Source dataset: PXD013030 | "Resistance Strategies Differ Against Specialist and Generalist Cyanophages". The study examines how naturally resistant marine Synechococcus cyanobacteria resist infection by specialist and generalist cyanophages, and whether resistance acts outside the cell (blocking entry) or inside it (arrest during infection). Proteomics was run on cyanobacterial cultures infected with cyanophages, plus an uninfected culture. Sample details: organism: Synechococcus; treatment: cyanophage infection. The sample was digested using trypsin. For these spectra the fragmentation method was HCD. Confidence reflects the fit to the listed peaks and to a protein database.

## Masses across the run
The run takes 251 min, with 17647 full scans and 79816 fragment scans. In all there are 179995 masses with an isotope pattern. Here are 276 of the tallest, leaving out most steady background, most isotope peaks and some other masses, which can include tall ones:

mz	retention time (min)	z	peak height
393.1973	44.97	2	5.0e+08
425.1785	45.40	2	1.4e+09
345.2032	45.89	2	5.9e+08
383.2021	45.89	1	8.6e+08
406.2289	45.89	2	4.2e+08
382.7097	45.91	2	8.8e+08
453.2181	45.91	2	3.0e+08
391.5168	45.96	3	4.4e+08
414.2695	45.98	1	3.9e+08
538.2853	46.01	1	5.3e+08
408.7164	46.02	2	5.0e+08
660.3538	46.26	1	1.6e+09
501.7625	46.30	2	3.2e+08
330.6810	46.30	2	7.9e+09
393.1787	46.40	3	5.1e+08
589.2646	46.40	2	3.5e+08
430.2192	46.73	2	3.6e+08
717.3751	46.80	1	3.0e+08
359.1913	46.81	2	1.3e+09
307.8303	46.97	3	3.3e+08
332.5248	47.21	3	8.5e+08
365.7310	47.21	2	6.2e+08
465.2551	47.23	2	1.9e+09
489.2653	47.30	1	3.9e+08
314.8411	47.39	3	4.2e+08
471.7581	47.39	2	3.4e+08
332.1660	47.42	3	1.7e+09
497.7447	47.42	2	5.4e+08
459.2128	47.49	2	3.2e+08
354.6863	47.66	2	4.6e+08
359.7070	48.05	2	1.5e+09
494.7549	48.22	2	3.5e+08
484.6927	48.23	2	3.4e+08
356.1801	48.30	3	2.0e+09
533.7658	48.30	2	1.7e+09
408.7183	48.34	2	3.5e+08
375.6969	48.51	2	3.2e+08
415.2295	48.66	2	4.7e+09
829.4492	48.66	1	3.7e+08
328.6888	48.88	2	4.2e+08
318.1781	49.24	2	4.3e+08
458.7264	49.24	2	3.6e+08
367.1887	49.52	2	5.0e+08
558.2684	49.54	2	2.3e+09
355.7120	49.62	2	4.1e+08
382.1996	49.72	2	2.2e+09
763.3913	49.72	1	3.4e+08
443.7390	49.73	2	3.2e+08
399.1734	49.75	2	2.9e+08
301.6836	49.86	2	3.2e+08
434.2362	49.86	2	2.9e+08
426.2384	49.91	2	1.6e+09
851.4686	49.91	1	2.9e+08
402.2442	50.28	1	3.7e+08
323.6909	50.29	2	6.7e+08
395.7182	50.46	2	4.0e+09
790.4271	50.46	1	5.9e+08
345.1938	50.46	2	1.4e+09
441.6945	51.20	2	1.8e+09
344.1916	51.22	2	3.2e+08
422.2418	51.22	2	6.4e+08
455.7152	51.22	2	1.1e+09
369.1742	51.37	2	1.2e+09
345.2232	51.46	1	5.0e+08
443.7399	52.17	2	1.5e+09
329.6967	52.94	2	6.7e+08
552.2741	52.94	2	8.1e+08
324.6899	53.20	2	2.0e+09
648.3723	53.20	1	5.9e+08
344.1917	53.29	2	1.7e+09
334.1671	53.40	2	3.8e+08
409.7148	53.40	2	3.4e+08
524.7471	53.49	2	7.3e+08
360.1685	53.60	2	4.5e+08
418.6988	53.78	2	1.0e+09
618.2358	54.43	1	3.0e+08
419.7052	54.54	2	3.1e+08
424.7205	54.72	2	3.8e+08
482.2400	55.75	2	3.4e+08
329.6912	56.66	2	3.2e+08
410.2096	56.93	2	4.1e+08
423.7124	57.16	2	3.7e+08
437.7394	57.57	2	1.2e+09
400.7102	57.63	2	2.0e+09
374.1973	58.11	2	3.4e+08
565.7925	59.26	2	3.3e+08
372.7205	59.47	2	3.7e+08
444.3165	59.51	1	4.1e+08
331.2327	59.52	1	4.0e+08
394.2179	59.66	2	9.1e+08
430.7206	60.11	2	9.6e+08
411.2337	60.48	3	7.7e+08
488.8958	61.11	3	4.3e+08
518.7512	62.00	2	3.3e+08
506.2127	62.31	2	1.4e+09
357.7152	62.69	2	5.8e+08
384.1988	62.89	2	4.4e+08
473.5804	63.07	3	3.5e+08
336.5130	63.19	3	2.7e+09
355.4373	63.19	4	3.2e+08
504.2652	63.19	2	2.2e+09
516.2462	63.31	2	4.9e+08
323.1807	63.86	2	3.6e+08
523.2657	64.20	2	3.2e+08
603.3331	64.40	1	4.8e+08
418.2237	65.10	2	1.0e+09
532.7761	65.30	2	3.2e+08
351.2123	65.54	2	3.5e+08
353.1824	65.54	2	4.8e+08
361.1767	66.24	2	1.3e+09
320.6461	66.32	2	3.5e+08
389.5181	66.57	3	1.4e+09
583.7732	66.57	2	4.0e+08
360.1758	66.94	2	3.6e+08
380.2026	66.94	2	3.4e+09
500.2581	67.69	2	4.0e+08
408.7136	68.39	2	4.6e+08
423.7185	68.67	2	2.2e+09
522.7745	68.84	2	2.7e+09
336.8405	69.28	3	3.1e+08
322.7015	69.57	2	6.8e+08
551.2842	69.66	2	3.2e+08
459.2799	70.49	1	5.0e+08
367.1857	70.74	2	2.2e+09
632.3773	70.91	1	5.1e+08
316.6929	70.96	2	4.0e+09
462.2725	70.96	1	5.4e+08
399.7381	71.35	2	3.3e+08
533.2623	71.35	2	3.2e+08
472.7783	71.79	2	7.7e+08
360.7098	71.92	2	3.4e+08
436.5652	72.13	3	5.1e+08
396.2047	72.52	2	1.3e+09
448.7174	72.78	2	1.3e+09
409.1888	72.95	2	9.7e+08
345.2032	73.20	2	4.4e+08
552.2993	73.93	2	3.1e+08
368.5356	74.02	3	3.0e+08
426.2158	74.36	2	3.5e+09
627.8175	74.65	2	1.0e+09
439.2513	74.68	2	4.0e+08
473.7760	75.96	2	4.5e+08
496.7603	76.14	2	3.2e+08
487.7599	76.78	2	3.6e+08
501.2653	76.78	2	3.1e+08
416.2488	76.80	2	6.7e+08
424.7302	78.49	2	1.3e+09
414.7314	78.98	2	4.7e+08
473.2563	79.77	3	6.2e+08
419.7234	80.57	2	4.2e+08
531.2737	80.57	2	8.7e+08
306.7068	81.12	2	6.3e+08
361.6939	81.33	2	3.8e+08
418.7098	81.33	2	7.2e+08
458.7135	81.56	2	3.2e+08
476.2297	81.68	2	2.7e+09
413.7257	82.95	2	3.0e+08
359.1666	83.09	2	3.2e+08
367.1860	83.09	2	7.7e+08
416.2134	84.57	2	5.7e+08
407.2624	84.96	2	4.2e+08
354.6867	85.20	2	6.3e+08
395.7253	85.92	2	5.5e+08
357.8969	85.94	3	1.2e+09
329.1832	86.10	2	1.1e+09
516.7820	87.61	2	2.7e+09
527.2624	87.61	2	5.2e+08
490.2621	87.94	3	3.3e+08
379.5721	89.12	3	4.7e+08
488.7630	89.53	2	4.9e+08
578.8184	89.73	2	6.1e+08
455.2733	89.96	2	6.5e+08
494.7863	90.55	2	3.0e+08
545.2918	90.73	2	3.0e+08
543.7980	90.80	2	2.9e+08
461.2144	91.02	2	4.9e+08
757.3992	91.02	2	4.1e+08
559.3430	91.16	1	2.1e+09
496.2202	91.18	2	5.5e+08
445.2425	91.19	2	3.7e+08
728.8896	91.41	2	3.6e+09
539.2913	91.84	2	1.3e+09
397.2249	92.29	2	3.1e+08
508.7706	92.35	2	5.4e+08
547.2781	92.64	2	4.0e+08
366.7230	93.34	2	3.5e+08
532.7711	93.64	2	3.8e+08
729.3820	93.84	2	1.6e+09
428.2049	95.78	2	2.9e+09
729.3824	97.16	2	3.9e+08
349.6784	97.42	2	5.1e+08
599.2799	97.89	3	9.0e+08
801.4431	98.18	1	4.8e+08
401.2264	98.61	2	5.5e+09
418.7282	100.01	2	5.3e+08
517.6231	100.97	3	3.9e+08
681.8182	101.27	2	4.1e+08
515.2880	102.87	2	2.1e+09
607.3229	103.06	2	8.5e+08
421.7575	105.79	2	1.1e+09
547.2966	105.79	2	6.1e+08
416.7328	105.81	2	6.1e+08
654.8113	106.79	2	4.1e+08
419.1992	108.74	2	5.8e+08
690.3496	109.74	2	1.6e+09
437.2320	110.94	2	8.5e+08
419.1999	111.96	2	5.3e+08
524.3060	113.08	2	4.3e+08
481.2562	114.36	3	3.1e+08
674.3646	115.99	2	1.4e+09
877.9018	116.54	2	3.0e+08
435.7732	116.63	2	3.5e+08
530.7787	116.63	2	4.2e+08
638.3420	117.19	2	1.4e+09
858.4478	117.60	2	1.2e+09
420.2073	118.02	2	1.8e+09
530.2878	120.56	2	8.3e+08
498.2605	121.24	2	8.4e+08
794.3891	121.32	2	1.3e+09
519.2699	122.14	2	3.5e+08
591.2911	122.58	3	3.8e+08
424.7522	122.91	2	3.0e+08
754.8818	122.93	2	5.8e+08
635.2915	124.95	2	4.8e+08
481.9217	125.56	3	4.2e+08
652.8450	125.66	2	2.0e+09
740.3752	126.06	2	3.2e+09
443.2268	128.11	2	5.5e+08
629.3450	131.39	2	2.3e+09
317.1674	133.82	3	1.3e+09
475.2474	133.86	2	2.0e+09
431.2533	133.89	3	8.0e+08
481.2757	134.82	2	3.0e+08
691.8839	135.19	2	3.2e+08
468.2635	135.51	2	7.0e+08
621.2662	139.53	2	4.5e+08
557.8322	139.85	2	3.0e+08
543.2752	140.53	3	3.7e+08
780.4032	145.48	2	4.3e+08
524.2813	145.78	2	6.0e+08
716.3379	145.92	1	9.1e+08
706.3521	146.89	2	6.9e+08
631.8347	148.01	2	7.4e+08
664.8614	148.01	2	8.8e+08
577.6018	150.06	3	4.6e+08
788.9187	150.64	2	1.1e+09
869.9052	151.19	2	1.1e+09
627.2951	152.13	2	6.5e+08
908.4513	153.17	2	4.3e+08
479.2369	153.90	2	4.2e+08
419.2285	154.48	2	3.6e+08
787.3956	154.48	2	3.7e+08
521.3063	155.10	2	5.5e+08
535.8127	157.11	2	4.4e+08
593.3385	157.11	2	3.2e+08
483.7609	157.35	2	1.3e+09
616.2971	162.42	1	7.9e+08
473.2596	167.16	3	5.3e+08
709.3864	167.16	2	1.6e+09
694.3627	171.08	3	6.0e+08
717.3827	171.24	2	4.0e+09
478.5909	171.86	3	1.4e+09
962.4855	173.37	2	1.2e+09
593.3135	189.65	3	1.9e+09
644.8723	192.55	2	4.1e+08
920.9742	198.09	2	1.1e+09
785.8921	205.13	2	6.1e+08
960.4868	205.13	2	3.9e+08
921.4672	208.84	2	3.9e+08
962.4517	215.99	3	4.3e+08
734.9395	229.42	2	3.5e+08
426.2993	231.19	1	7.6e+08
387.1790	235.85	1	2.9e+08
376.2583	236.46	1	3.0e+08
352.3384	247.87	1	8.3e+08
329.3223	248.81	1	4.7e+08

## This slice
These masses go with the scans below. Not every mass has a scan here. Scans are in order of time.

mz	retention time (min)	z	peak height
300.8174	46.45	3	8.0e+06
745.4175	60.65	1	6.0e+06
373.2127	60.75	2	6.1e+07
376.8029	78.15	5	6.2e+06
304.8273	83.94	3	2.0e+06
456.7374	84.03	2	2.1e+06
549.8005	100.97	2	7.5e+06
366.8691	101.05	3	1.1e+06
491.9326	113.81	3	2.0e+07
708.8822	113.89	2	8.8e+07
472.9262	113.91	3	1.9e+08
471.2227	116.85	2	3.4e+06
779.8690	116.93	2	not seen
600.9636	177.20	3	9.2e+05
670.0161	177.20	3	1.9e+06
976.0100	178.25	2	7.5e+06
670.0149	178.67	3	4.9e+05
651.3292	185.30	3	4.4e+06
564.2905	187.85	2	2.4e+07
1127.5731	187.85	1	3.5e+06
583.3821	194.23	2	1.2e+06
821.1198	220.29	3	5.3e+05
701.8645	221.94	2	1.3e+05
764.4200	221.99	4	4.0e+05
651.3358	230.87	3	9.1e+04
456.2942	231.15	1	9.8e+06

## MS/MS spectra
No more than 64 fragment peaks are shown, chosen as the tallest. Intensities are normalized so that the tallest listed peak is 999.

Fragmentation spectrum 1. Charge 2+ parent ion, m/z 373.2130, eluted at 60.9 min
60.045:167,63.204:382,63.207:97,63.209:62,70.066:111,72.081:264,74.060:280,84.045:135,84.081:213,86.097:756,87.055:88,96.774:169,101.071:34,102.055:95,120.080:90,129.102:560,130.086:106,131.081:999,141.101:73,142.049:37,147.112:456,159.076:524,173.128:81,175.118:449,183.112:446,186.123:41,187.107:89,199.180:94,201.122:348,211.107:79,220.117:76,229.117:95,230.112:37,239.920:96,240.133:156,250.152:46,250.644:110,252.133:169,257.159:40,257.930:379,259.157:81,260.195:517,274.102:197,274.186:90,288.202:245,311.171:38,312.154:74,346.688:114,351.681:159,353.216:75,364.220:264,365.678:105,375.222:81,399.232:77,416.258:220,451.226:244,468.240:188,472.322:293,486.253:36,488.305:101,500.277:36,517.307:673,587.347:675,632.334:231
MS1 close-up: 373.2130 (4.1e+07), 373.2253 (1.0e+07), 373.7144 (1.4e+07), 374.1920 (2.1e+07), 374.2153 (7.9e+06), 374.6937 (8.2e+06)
Interpreted peaks: 175.12 [y1 +R], 274.19 [y2 +V], 472.32 [y4 +VV], 587.35 [y5 +D], 159.08 [b2 +SA], 274.10 [b3 +D], 257.16 [y2-NH3], 60.05 [a1], 131.08 [a2], 72.08 [imm V]
Possible identities: {"SADVVVR": "80%"}

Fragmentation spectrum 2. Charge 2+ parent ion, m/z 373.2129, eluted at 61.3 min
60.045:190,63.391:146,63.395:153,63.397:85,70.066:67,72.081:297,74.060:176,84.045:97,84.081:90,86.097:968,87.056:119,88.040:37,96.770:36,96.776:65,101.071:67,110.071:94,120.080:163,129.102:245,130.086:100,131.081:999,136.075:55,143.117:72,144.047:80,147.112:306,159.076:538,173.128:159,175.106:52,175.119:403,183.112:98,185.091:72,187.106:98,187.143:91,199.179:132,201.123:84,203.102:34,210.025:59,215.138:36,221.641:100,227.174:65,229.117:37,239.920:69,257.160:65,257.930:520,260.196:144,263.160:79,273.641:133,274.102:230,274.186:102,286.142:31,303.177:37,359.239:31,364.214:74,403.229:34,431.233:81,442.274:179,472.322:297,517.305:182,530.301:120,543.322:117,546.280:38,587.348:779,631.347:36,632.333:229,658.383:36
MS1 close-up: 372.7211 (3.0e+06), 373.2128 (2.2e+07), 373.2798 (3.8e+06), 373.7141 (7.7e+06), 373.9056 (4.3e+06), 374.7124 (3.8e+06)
Interpreted peaks: 175.12 [y1 +R], 274.19 [y2 +V], 472.32 [y4 +VV], 587.35 [y5 +D], 658.38 [y6 +A], 159.08 [b2 +SA], 274.10 [b3 +D], 257.16 [y2-NH3], 60.05 [a1], 131.08 [a2], 72.08 [imm V], 88.04 [imm D]
Possible identities: {"SADVVVR": "98%"}

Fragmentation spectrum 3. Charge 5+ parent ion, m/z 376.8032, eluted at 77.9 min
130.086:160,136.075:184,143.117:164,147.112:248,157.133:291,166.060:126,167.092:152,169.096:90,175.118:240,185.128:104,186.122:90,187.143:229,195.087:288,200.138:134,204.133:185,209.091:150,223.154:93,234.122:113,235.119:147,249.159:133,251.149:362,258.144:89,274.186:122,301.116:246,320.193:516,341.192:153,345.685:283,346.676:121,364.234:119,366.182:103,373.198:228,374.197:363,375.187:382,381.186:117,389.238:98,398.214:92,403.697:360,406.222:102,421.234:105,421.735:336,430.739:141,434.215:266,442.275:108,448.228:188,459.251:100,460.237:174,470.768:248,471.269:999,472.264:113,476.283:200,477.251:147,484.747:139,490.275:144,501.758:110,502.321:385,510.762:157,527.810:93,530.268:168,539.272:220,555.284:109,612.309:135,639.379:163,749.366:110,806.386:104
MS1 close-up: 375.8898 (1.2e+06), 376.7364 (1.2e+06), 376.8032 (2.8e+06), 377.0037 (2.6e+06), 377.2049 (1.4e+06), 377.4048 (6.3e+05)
Interpreted peaks: 147.11 [y1 +K], 204.13 [y2 +G], 398.21 [y3 +H[Carbamidomethyl]], 612.31 [y5 +VD], 749.37 [y6 +H], 375.19 [y6^2], 806.39 [y7 +G], 403.70 [y7^2], 460.24 [y8^2 +I], 510.76 [y9^2 +T], 539.27 [y10^2 +G], 477.25 [b4], 345.69 [b6^2 +VN], 430.74 [b8^2 +IG], 130.09 [y1-NH3], 186.12 [y2-H2O], 381.19 [y3-NH3], 366.18 [y6-H2O^2], 501.76 [y9-H2O^2], 530.27 [y10-H2O^2], 421.74 [b8-H2O^2], 373.20 [parent-H2O^5], 448.23 [int. PHVN]
Possible identities: {"NKPHVNIGTIGHVDH[Carbamidomethyl]GK": "40%", "NKPHVNIGTIGH[Carbamidomethyl]VDHGK": "25%", "NKPHVNIGTIGHVD[Carbamidomethyl]HGK": "5%"}

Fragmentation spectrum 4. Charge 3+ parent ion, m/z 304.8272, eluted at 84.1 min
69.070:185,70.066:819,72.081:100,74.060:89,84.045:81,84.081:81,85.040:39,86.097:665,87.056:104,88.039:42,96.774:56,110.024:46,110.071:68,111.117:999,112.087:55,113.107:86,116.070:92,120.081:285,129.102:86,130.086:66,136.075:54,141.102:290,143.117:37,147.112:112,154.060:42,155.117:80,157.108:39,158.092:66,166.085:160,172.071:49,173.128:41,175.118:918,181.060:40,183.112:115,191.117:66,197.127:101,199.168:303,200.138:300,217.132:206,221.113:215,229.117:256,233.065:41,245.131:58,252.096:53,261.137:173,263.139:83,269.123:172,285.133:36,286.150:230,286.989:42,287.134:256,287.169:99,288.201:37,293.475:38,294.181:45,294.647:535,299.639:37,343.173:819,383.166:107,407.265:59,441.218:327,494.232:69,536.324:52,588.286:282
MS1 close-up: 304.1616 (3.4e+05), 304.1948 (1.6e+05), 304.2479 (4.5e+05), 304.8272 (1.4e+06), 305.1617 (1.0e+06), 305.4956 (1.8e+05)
Interpreted peaks: 175.12 [y1 +R], 441.22 [y3 +HE], 221.11 [y3^2], 588.29 [y4 +F], 294.65 [y4^2], 343.17 [y5^2 +P], 229.12 [y5^3], 157.11 [y1-H2O], 158.09 [y1-NH3], 286.15 [y2-H2O], 287.13 [y2-NH3], 87.06 [a1], 200.14 [a2], 285.13 [int. FH], 70.07 [imm P], 84.05 [imm E-H2O], 86.10 [imm L/I], 110.07 [imm H], 112.09 [imm R-NH3], 120.08 [imm F]
Possible identities: {"NLPFHER": "99%"}

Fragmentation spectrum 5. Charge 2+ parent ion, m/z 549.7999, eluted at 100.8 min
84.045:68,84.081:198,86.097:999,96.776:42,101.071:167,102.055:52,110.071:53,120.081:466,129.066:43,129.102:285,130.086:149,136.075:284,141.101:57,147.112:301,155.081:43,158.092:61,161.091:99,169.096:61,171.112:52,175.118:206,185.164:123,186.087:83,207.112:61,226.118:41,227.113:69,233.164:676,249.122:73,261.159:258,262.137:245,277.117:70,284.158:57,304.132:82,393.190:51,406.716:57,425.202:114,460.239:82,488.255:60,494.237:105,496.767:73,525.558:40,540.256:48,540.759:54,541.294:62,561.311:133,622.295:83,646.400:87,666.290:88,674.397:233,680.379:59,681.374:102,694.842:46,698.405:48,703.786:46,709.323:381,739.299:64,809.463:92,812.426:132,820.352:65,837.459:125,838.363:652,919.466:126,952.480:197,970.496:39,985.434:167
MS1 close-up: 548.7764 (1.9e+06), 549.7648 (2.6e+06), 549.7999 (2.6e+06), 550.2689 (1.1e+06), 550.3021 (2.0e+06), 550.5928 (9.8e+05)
Interpreted peaks: 147.11 [y1 +K], 262.14 [y2 +D], 425.20 [y3 +Y], 561.31 [b5], 674.40 [b6 +I], 837.46 [b7 +Y], 952.48 [b8 +D], 129.10 [y1-H2O], 130.09 [y1-NH3], 646.40 [a6], 809.46 [a7], 541.29 [parent-NH3^2], 84.08 [imm K-NH3], 86.10 [imm L/I], 136.08 [imm Y]
Possible identities: {"RALGYIYDK": "99%"}
Looks chimeric with: LFESQTSMR, 2+, precursor 549.76. Ions: 175.12 [y1], 261.16 [b2], 393.19 [y3], 494.24 [y4], 622.30 [y5], 709.32 [y6], 838.36 [y7], 985.43 [y8]

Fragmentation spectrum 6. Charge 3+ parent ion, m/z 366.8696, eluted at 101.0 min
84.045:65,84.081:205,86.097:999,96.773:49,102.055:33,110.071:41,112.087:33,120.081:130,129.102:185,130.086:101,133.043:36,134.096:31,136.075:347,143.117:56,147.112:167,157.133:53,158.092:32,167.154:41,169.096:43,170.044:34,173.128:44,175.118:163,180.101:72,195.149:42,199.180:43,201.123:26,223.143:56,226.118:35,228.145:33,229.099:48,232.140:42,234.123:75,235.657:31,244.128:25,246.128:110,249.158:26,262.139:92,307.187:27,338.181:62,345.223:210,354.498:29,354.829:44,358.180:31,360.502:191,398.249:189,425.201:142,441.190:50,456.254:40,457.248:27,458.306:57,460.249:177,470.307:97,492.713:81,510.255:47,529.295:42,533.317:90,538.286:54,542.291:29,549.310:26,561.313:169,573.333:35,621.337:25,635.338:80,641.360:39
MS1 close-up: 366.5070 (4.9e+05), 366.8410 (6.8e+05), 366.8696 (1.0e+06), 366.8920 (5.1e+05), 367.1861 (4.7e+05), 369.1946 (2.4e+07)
Same neutral mass as scan 5, in a different charge state and at about the same time. The peaks in common include that scan's b5, y1, y2 and y3.
Interpreted peaks: 147.11 [y1 +K], 262.14 [y2 +D], 425.20 [y3 +Y], 538.29 [y4 +I], 228.15 [b2 +RA], 398.25 [b4 +LG], 561.31 [b5 +Y], 129.10 [y1-H2O], 130.09 [y1-NH3], 244.13 [y2-H2O], 533.32 [a5], 84.08 [imm K-NH3], 86.10 [imm L/I], 112.09 [imm R-NH3], 136.08 [imm Y]
Possible identities: {"RALGYIYDK": "99%"}

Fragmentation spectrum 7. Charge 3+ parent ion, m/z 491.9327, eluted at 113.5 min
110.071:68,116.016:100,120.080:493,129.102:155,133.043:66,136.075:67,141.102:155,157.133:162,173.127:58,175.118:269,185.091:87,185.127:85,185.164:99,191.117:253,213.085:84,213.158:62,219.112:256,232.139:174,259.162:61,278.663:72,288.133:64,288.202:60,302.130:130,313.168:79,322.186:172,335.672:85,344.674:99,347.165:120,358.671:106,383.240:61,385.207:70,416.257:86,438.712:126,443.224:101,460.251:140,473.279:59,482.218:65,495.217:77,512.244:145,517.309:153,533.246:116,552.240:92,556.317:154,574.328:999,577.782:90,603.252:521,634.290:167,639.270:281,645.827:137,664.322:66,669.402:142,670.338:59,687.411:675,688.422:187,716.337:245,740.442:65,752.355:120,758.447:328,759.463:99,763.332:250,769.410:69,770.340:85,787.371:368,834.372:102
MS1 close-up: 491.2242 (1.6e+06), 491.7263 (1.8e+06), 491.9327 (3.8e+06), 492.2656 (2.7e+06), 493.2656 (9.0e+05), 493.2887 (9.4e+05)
Interpreted peaks: 175.12 [y1 +R], 288.20 [y2 +L], 416.26 [y3 +Q], 517.31 [y4 +T], 574.33 [y5 +G], 687.41 [y6 +L], 758.45 [y7 +A], 443.22 [b3 +KE[Carbamidomethyl]Q], 603.25 [b4 +C[Carbamidomethyl]], 302.13 [b4^2], 716.34 [b5 +L], 358.67 [b5^2], 787.37 [b6 +A], 556.32 [y5-H2O], 278.66 [y5-H2O^2], 669.40 [y6-H2O], 740.44 [y7-H2O], 770.34 [b6-NH3], 157.13 [int. LA-CO], 185.13 [int. LA], 133.04 [imm C(cam)]
Possible identities: {"KE[Carbamidomethyl]QC[Carbamidomethyl]LALGTQLR": "50%", "K[Carbamidomethyl]EQC[Carbamidomethyl]LALGTQLR": "15%", "[Carbamidomethyl]-KEQC[Carbamidomethyl]LALGTQLR": "10%"}

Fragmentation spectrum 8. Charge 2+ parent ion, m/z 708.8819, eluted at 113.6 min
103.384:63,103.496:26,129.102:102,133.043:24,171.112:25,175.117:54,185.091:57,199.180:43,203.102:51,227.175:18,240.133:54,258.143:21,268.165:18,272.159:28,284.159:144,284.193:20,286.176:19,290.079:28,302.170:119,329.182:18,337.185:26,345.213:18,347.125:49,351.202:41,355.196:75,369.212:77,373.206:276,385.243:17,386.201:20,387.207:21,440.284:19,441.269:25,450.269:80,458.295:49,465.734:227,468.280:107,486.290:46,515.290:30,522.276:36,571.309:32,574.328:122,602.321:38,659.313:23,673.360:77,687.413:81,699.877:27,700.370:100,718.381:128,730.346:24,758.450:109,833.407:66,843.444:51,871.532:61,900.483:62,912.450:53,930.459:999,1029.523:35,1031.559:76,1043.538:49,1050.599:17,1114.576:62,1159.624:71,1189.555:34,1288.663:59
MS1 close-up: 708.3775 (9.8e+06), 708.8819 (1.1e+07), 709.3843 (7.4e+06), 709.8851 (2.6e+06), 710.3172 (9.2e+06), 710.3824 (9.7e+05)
Interpreted peaks: 175.12 [y1 +R], 574.33 [y5], 687.41 [y6 +L], 758.45 [y7 +A], 871.53 [y8 +L], 1031.56 [y9 +C[Carbamidomethyl]], 1159.62 [y10 +Q], 1288.66 [y11 +E], 258.14 [b2 +KE], 386.20 [b3 +Q], 659.31 [b5 +C[Carbamidomethyl]L], 730.35 [b6 +A], 843.44 [b7 +L], 571.31 [y10-H2O^2], 240.13 [b2-H2O], 699.88 [parent-H2O^2], 700.37 [parent-NH3^2], 272.16 [int. LGT], 133.04 [imm C(cam)]
Possible identities: {"KEQC[Carbamidomethyl]LALGTQLR": "99%"}

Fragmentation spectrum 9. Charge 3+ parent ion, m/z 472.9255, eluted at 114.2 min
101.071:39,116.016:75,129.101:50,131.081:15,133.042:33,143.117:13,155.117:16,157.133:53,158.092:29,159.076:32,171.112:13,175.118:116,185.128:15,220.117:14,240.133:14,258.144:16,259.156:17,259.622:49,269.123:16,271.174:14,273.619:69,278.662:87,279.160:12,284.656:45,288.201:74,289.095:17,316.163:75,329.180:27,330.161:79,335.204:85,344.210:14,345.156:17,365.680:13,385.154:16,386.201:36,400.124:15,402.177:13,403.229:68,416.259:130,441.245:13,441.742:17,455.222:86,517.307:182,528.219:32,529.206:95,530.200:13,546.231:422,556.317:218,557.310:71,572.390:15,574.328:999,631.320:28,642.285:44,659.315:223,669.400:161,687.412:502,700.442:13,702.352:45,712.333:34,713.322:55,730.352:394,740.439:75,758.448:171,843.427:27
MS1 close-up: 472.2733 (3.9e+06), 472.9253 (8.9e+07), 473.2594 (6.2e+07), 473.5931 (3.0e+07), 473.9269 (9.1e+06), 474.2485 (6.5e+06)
The same neutral mass as scan 8, in a different charge state. The peaks in common include that scan's b3, b5, b6, b7, y1, y5, y6 and y7.
Interpreted peaks: 175.12 [y1 +R], 288.20 [y2 +L], 416.26 [y3 +Q], 517.31 [y4 +T], 259.16 [y4^2], 574.33 [y5 +G], 687.41 [y6 +L], 344.21 [y6^2], 758.45 [y7 +A], 258.14 [b2 +KE], 386.20 [b3 +Q], 546.23 [b4 +C[Carbamidomethyl]], 273.62 [b4^2], 659.32 [b5 +L], 330.16 [b5^2], 730.35 [b6 +A], 365.68 [b6^2], 843.43 [b7 +L], 158.09 [y1-NH3], 271.17 [y2-NH3], 556.32 [y5-H2O], 278.66 [y5-H2O^2], 669.40 [y6-H2O], 335.20 [y6-H2O^2], 740.44 [y7-H2O], 240.13 [b2-H2O], 528.22 [b4-H2O], 529.21 [b4-NH3], 642.29 [b5-NH3], 713.32 [b6-NH3], 631.32 [a5], 702.35 [a6], 131.08 [int. GT-CO], 143.12 [int. LG-CO], 157.13 [int. LA-CO], 159.08 [int. GT], 171.11 [int. LG], 185.13 [int. LA], 289.10 [int. QC[Carbamidomethyl]], 345.16 [int. C[Carbamidomethyl]LA], 402.18 [int. QC[Carbamidomethyl]L], 101.07 [imm Q], 133.04 [imm C(cam)]
Possible identities: {"KEQC[Carbamidomethyl]LALGTQLR": "99%"}

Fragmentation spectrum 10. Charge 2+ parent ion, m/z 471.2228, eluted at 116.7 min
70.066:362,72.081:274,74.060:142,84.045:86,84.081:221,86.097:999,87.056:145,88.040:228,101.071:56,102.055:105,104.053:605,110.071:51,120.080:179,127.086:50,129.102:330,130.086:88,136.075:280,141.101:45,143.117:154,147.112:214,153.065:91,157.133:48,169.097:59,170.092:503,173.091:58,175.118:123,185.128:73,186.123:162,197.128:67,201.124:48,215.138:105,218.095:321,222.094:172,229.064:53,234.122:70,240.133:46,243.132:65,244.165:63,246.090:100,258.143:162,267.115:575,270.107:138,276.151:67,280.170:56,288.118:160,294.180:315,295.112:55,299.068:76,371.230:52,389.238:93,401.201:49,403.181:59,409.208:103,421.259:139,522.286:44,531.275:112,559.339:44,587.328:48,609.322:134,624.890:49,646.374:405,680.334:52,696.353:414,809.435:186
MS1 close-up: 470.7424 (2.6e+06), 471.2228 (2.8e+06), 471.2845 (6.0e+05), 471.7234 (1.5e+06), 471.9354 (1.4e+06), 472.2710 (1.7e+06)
Interpreted peaks: 147.11 [y1 +K], 294.18 [y2 +F], 409.21 [y3 +D], 522.29 [y4 +I], 609.32 [y5 +S], 696.35 [y6 +S], 246.09 [b2 +NM], 129.10 [y1-H2O], 130.09 [y1-NH3], 229.06 [b2-NH3], 87.06 [a1], 218.10 [a2], 403.18 [int. SSID], 84.08 [imm K-NH3], 86.10 [imm L/I], 88.04 [imm D], 104.05 [imm M], 120.08 [imm F]
Possible identities: {"NMSSIDFK": "99%"}
Looks chimeric with: MYSGILEK, 2+, precursor 470.74. Ions: 295.11 [b2], 389.24 [y3], 559.34 [y5], 646.37 [y6], 809.44 [y7]

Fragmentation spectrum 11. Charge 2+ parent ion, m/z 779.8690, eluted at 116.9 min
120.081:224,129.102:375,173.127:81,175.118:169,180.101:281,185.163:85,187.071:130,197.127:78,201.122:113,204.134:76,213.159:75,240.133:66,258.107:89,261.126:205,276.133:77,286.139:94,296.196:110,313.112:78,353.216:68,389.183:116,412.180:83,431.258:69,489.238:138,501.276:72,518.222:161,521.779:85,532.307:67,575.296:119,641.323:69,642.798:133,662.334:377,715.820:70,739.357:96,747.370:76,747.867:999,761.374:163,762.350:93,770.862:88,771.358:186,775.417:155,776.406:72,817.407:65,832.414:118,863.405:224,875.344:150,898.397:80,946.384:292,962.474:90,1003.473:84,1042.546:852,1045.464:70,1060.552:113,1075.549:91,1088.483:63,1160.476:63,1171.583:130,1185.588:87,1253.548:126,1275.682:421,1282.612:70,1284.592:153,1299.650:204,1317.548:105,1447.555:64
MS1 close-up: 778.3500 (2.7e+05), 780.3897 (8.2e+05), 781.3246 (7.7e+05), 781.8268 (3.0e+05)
Interpreted peaks: 175.12 [y1 +R], 489.24 [y4 +EQG], 898.40 [y7 +FFD], 1317.55 [y11], 715.82 [y12^2 +L], 1253.55 [y11-CH4SO], 747.87 [parent-CH4SO^2], 770.86 [parent-H2O^2], 771.36 [parent-NH3^2], 120.08 [imm F]
Possible identities: {"KLGM[Oxidation]SQFFDEQGR": "90%"}
Looks chimeric with: LM[Oxidation]QEPLADQTIER, 2+, precursor 780.39. Ions: 261.13 [b2], 389.18 [b3], 518.22 [b4], 761.37 [y6], 832.41 [y7], 1042.55 [y9], 1171.58 [y10], 1299.65 [y11]

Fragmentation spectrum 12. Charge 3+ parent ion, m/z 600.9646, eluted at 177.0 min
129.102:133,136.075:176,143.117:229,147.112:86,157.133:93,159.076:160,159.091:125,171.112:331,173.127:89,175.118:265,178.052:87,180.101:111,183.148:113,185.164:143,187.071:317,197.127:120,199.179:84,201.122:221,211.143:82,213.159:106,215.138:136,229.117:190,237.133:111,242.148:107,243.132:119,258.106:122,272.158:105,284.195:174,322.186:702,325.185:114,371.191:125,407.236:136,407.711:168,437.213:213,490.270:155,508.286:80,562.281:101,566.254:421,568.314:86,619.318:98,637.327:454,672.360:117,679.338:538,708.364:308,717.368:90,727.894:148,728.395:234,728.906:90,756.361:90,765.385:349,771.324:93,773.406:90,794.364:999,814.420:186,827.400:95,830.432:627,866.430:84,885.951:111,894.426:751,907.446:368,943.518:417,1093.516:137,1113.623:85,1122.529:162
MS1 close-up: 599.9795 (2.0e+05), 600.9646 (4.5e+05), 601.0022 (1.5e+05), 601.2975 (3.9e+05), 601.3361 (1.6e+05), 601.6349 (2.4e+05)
Interpreted peaks: 175.12 [y1 +R], 322.19 [y2 +F], 437.21 [y3 +D], 566.25 [y4 +E], 679.34 [y5 +L], 794.36 [y6 +D], 907.45 [y7 +L], 1093.52 [y9 +GE], 237.13 [b2 +HV], 407.24 [b4 +GI], 508.29 [b5 +T], 637.33 [b6 +E], 708.36 [b7 +A], 765.39 [b8 +G], 894.43 [b9 +E], 1122.53 [b11 +LD], 490.27 [b5-H2O], 619.32 [b6-H2O], 866.43 [a9], 143.12 [int. GI-CO], 159.08 [int. GE-CO], 171.11 [int. GI], 187.07 [int. GE], 197.13 [int. IT-H2O], 201.12 [int. LD-CO], 215.14 [int. IT], 229.12 [int. LD], 243.13 [int. EL], 258.11 [int. EAG], 272.16 [int. GIT], 371.19 [int. AGEL]
Possible identities: {"HVGITEAGELDLEDFR": "99%"}

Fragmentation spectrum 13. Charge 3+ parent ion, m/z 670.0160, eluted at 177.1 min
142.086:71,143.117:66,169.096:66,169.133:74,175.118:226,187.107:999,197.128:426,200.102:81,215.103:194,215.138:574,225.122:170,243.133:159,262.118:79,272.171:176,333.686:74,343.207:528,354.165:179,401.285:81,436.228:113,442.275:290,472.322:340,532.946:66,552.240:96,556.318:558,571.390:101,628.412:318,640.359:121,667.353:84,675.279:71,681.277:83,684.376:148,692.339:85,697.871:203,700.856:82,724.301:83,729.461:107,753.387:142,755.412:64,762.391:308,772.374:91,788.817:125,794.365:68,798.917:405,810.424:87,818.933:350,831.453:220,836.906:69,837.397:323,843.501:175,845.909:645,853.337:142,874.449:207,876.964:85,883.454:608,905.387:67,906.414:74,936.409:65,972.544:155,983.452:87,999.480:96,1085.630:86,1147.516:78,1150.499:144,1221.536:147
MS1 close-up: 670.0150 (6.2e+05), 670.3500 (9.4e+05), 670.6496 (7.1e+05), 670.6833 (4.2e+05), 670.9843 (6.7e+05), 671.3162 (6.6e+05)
Interpreted peaks: 175.12 [y1 +R], 401.29 [y3 +LI], 472.32 [y4 +A], 571.39 [y5 +V], 628.41 [y6 +G], 729.46 [y7 +T], 843.50 [y8 +N], 972.54 [y9 +E], 1085.63 [y10 +I], 640.36 [y11^2 +H[Carbamidomethyl]], 697.87 [y12^2 +D], 762.39 [y13^2 +E], 818.93 [y14^2 +L], 883.45 [y15^2 +E], 243.13 [b2 +EI], 753.39 [y13-H2O^2], 810.42 [y14-NH3^2], 874.45 [y15-H2O^2], 225.12 [b2-H2O], 354.17 [b3-H2O], 1147.52 [b9-H2O], 215.14 [a2], 552.24 [int. LEDH[Carbamidomethyl]]
Possible identities: {"EIELEDH[Carbamidomethyl]IENTGVALIR": "90%"}

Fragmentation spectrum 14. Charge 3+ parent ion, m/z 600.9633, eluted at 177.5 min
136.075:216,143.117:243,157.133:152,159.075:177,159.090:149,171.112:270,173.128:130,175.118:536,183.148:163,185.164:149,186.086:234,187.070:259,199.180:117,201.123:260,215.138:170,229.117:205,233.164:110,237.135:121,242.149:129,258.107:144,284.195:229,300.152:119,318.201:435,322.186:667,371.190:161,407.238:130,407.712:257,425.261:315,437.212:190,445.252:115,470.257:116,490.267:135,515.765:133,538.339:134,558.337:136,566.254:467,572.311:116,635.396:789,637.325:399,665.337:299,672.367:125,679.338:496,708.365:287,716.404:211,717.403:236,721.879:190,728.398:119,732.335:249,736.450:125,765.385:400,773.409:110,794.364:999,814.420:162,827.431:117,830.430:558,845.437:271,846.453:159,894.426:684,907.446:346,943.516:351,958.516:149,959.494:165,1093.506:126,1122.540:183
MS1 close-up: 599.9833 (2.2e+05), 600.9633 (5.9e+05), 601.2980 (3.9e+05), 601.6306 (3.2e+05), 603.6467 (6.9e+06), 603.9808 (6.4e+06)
The same precursor as scan 12 and at about the same time. The peaks in common include scan 12's y1, y2, y3, y4, y5, y6, y7 and y9.
Interpreted peaks: 175.12 [y1 +R], 322.19 [y2 +F], 437.21 [y3 +D], 566.25 [y4 +E], 679.34 [y5 +L], 794.36 [y6 +D], 907.45 [y7 +L], 1093.51 [y9 +GE], 237.14 [b2 +HV], 407.24 [b4 +GI], 637.33 [b6 +TE], 708.37 [b7 +A], 765.39 [b8 +G], 894.43 [b9 +E], 1122.54 [b11 +LD], 258.11 [int. EAG], 300.15 [int. GEL], 371.19 [int. AGEL]
Possible identities: {"HVGITEAGELDLEDFR": "99%"}

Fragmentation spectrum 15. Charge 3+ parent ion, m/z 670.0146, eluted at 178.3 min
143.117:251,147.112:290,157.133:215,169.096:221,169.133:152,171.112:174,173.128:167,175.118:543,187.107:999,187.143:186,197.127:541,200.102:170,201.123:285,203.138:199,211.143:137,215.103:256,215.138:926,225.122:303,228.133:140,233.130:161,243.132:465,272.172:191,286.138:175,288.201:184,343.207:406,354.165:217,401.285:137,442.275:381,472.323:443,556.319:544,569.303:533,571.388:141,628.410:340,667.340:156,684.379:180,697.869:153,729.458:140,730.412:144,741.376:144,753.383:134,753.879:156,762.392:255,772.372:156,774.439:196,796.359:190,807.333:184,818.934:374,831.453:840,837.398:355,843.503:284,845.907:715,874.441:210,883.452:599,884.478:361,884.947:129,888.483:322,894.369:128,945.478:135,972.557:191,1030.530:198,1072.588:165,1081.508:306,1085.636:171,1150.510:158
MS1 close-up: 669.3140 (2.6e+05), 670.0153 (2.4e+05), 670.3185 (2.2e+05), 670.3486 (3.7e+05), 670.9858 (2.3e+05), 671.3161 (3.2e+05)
Same precursor as scan 13. Recurring here: scan 13's y6, y7, y8, y10, y12^2, y13^2, y14^2 and y15^2.
Interpreted peaks: 175.12 [y1 +R], 288.20 [y2 +I], 401.29 [y3 +L], 472.32 [y4 +A], 571.39 [y5 +V], 628.41 [y6 +G], 729.46 [y7 +T], 843.50 [y8 +N], 1085.64 [y10 +IE], 697.87 [y12^2 +DH[Carbamidomethyl]], 762.39 [y13^2 +E], 818.93 [y14^2 +L], 883.45 [y15^2 +E], 243.13 [b2 +EI], 753.38 [y13-H2O^2], 753.88 [y13-NH3^2], 874.44 [y15-H2O^2], 225.12 [b2-H2O], 354.17 [b3-H2O], 215.14 [a2], 228.13 [int. GVA]
Possible identities: {"EIELEDH[Carbamidomethyl]IENTGVALIR": "55%", "EIELED[Carbamidomethyl]HIENTGVALIR": "15%"}

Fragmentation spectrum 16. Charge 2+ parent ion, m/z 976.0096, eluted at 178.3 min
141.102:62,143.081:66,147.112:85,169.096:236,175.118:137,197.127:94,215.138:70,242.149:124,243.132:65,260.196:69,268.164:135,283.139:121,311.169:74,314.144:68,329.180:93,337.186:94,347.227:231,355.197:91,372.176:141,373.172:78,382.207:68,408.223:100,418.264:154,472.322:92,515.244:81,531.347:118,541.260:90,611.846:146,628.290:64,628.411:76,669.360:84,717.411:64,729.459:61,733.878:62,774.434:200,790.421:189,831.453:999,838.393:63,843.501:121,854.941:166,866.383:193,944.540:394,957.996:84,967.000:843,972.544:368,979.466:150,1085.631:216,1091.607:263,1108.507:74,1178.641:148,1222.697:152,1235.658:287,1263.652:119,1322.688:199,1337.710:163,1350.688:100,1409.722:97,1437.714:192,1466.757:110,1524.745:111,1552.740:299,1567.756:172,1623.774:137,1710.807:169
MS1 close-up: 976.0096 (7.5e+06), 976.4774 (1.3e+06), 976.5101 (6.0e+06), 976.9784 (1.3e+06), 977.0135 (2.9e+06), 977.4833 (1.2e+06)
Relative to scan 13, the neutral mass is about 57.02 Da lighter. Shared peaks include scan 13's b2, y1, y4, y6, y7, y8, y9 and y10. Moved by the same mass, divided by the ion's charge: scan 13's y11^2 to 611.85, y12^2 to 669.36, y13^2 to 733.88, y14^2 to 790.42, y15^2 to 854.94.
Interpreted peaks: 175.12 [y1 +R], 472.32 [y4 +ALI], 628.41 [y6 +GV], 729.46 [y7 +T], 843.50 [y8 +N], 972.54 [y9 +E], 1085.63 [y10 +I], 1222.70 [y11 +H], 611.85 [y11^2], 1337.71 [y12 +D], 669.36 [y12^2], 1466.76 [y13 +E], 733.88 [y13^2], 790.42 [y14^2 +L], 854.94 [y15^2 +E], 243.13 [b2 +EI], 372.18 [b3 +E], 866.38 [b7], 979.47 [b8 +I], 1108.51 [b9 +E], 215.14 [a2], 838.39 [a7], 967.00 [parent-H2O^2], 329.18 [int. TGVA]
Possible identities: {"EIELEDHIENTGVALIR": "99%"}

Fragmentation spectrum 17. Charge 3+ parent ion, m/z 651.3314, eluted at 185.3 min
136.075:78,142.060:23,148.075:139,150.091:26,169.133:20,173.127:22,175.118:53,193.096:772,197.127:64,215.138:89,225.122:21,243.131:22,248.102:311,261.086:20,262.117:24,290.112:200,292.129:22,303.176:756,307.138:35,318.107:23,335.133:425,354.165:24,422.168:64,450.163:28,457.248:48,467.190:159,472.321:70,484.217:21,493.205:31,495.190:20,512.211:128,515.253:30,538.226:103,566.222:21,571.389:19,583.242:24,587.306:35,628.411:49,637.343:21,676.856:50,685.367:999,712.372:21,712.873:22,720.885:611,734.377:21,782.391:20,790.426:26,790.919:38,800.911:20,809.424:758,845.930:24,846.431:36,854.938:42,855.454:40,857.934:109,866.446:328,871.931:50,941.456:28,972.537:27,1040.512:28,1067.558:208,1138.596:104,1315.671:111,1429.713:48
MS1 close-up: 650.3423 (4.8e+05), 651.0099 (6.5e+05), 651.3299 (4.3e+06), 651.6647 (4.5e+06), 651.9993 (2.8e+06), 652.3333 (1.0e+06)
Interpreted peaks: 175.12 [y1 +R], 472.32 [y4 +ALI], 571.39 [y5 +V], 628.41 [y6 +G], 972.54 [y9 +ENT], 790.43 [y14^2], 854.94 [y15^2 +E], 243.13 [b2 +EI], 845.93 [y15-H2O^2], 846.43 [y15-NH3^2], 225.12 [b2-H2O], 354.17 [b3-H2O], 215.14 [a2]
Possible identities: {"EIELEDHIENTGVALIR selected as M+1": "40%", "EIELEDHIEN[Deamidated]TGVALIR": "15%"}

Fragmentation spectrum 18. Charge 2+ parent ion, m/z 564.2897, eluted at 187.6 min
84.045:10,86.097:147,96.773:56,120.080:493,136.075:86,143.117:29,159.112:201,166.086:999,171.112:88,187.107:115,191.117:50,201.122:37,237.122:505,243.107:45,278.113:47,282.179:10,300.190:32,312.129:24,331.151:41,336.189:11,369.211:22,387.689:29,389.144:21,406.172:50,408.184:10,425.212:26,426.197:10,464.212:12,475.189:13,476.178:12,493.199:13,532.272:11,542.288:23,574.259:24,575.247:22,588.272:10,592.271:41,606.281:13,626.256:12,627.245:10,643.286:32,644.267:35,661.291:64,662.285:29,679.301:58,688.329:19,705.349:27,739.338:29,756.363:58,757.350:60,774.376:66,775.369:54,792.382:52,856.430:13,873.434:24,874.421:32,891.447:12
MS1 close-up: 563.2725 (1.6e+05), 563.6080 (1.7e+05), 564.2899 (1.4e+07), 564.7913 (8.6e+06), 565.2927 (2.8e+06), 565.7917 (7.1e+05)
Interpreted peaks: 166.09 [y1 +F], 237.12 [y2 +A], 336.19 [y3 +V], 187.11 [b2 +SV], 464.21 [b4 +YN], 592.27 [b5 +Q], 679.30 [b6 +S], 792.38 [b7 +L], 891.45 [b8 +V], 574.26 [b5-H2O], 575.25 [b5-NH3], 661.29 [b6-H2O], 774.38 [b7-H2O], 873.43 [b8-H2O], 874.42 [b8-NH3], 159.11 [a2], 143.12 [int. VA-CO], 171.11 [int. VA], 201.12 [int. SL], 243.11 [int. NQ], 278.11 [int. YN], 282.18 [int. SLV-H2O], 300.19 [int. SLV], 406.17 [int. YNQ], 493.20 [int. YNQS], 84.05 [imm Q-NH3], 86.10 [imm L/I], 120.08 [imm F], 136.08 [imm Y]
Possible identities: {"SVYNQSLVAF": "99%"}

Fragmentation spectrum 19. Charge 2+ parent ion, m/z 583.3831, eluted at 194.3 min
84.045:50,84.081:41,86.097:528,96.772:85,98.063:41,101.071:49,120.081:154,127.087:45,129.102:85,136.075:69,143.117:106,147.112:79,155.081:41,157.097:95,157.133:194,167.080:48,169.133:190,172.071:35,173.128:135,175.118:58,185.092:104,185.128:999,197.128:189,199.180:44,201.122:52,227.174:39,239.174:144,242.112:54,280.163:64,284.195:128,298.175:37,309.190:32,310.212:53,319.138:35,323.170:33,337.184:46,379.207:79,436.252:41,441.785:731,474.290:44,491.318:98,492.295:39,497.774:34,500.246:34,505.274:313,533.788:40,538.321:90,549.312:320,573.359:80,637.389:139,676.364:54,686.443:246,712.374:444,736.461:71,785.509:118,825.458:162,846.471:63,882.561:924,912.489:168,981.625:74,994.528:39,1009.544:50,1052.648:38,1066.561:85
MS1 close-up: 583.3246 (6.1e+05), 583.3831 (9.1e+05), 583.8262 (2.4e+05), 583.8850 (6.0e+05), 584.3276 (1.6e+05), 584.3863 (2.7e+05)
Interpreted peaks: 147.11 [y1 +K], 474.29 [y4 +EVV], 573.36 [y5 +V], 686.44 [y6 +L], 785.51 [y7 +V], 882.56 [y8 +P], 441.79 [y8^2], 981.63 [y9 +V], 491.32 [y9^2], 185.13 [b2 +IA], 284.20 [b3 +V], 129.10 [y1-H2O], 157.13 [a2], 169.13 [int. VP-CO], 197.13 [int. VP], 310.21 [int. PVL], 538.32 [int. PVLVE], 637.39 [int. PVLVEV], 84.05 [imm E-H2O], 84.08 [imm K-NH3], 86.10 [imm L/I]
Possible identities: {"IAVPVLVEVVK": "99%"}

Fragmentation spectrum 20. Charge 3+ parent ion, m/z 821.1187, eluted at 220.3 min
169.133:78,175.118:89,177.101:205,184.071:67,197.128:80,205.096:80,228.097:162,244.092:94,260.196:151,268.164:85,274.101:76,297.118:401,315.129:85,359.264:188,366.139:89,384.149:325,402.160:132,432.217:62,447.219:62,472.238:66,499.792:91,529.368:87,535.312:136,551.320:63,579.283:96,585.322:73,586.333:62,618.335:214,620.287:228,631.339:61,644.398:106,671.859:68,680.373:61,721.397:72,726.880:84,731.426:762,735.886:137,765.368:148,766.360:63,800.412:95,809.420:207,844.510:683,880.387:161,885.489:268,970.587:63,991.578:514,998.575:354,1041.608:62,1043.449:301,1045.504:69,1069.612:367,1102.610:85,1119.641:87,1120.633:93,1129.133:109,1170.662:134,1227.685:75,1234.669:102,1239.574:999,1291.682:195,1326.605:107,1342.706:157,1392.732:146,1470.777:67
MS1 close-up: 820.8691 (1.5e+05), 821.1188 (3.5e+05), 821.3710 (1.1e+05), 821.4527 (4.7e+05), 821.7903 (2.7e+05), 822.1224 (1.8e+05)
Interpreted peaks: 260.20 [y2 +LK], 359.26 [y3 +V], 529.37 [y5 +AV], 644.40 [y6 +D], 731.43 [y7 +S], 844.51 [y8 +I], 991.58 [y9 +F], 1119.64 [y10 +Q], 1234.67 [y11 +D], 1291.68 [y12 +G], 1392.73 [y13 +T], 1129.13 [y22^2], 205.10 [b2 +GF], 618.34 [b6], 885.49 [b9 +PGL], 998.58 [b10 +I], 499.79 [b10^2], 1069.61 [b11 +A], 535.31 [b11^2], 1170.66 [b12 +T], 1227.69 [b13 +G], 1342.71 [b14 +D], 671.86 [b14^2], 1470.78 [b15 +Q], 735.89 [b15^2], 809.42 [b16^2 +F], 1102.61 [y10-NH3], 551.32 [y10-H2O^2], 726.88 [b15-H2O^2], 800.41 [b16-H2O^2], 177.10 [a2], 244.09 [int. DQ], 268.16 [int. PGL], 274.10 [int. TGD], 402.16 [int. TGDQ]
Possible identities: {"GFGTVRPGLIATGDQFISDAVVLK": "99%"}

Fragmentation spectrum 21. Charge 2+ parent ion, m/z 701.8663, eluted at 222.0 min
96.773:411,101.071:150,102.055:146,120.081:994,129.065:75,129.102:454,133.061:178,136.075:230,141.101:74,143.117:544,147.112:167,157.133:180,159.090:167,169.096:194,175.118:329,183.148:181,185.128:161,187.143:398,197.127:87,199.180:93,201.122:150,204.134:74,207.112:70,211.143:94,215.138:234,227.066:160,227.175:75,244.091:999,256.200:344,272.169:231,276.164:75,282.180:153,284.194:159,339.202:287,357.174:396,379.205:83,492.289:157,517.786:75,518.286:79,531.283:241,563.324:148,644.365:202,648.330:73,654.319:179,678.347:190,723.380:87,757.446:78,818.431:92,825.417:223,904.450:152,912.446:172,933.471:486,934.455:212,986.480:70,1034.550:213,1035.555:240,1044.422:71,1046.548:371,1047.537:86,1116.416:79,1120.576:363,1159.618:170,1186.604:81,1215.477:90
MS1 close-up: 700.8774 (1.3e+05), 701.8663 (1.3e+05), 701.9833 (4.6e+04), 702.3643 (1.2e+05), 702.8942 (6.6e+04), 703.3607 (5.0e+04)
Interpreted peaks: 147.11 [y1 +K], 818.43 [y7], 933.47 [y8 +D], 1046.55 [y9 +L], 1159.62 [y10 +L], 644.37 [y11^2 +Q], 244.09 [b2 +DQ], 357.17 [b3 +L], 129.10 [y1-H2O], 227.07 [b2-NH3], 101.07 [imm Q], 102.06 [imm E]
Possible identities: {"DQLLDAMVQELK": "98%"}

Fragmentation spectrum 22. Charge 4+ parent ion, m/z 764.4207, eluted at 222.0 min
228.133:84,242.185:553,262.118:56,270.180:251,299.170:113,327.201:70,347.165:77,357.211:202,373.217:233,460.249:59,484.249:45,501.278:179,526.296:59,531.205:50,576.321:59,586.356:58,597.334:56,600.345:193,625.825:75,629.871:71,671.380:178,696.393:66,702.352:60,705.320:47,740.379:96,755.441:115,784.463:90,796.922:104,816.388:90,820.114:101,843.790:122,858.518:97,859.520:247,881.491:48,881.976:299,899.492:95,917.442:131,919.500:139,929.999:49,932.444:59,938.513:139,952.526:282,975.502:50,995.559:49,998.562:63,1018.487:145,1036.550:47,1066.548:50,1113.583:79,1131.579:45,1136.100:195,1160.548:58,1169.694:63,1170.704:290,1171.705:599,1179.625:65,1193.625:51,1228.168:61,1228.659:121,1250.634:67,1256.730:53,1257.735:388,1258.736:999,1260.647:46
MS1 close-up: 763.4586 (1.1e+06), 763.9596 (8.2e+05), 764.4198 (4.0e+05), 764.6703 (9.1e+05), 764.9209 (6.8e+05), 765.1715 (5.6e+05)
Interpreted peaks: 373.22 [y3 +PTR], 501.28 [y4 +Q], 600.35 [y5 +V], 671.38 [y6 +A], 784.46 [y7 +I], 899.49 [y8 +D], 998.56 [y9 +V], 1113.58 [y10 +D], 1250.63 [y11 +H], 625.83 [y11^2], 740.38 [y13^2 +TQ], 796.92 [y14^2 +L], 881.98 [y16^2 +GL], 938.51 [y17^2 +L], 820.11 [y22^3], 843.79 [y23^3 +A], 881.49 [y24^3 +L], 919.50 [y25^3 +N], 952.53 [y26^3 +V], 299.17 [b3 +AQV], 526.30 [b5 +NL], 597.33 [b6 +A], 1066.55 [b10], 1179.63 [b11 +L], 1136.10 [b21^2], 1228.17 [b23^2 +IA], 484.25 [y4-NH3], 930.00 [y17-NH3^2], 327.20 [int. VNL], 696.39 [int. PDKELL]
Possible identities: {"AQVNLAPDKELLGLLTQHDVDIAVQPTR": "99%"}

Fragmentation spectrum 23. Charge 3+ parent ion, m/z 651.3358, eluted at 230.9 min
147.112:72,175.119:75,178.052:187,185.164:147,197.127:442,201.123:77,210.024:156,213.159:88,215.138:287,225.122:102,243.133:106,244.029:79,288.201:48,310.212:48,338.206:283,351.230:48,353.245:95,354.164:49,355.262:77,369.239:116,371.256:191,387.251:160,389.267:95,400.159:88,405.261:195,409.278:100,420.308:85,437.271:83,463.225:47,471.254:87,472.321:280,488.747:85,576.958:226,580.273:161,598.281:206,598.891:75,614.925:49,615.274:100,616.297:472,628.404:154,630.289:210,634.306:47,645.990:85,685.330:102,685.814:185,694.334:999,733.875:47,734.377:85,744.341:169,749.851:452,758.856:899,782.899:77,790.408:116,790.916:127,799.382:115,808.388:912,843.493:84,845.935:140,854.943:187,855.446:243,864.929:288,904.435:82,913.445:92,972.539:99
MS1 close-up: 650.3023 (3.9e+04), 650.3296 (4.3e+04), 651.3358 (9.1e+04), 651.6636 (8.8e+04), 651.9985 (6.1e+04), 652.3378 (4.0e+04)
Interpreted peaks: no assignments
Possible identities: not identified

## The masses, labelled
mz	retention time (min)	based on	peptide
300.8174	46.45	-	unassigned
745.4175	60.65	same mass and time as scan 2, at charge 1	SADVVVR
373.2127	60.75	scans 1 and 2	SADVVVR
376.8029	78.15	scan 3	NKPHVNIGTIGHVDH[Carbamidomethyl]GK (only a guess)
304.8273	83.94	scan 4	NLPFHER
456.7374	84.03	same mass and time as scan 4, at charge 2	NLPFHER
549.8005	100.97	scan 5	RALGYIYDK
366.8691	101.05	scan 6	RALGYIYDK
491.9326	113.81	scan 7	KE[Carbamidomethyl]QC[Carbamidomethyl]LALGTQLR (uncertain)
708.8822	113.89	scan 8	KEQC[Carbamidomethyl]LALGTQLR
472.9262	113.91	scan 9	KEQC[Carbamidomethyl]LALGTQLR
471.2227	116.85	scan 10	NMSSIDFK
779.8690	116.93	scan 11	KLGM[Oxidation]SQFFDEQGR
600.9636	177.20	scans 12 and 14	HVGITEAGELDLEDFR
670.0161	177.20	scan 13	EIELEDH[Carbamidomethyl]IENTGVALIR
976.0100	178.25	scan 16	EIELEDHIENTGVALIR
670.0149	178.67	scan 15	EIELEDH[Carbamidomethyl]IENTGVALIR (uncertain)
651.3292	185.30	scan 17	EIELEDHIENTGVALIR selected as M+1 (only a guess)
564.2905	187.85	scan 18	SVYNQSLVAF
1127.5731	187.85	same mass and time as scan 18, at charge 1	SVYNQSLVAF
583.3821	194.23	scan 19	IAVPVLVEVVK
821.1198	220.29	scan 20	GFGTVRPGLIATGDQFISDAVVLK
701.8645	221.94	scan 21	DQLLDAMVQELK
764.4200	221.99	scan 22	AQVNLAPDKELLGLLTQHDVDIAVQPTR
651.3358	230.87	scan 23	unassigned
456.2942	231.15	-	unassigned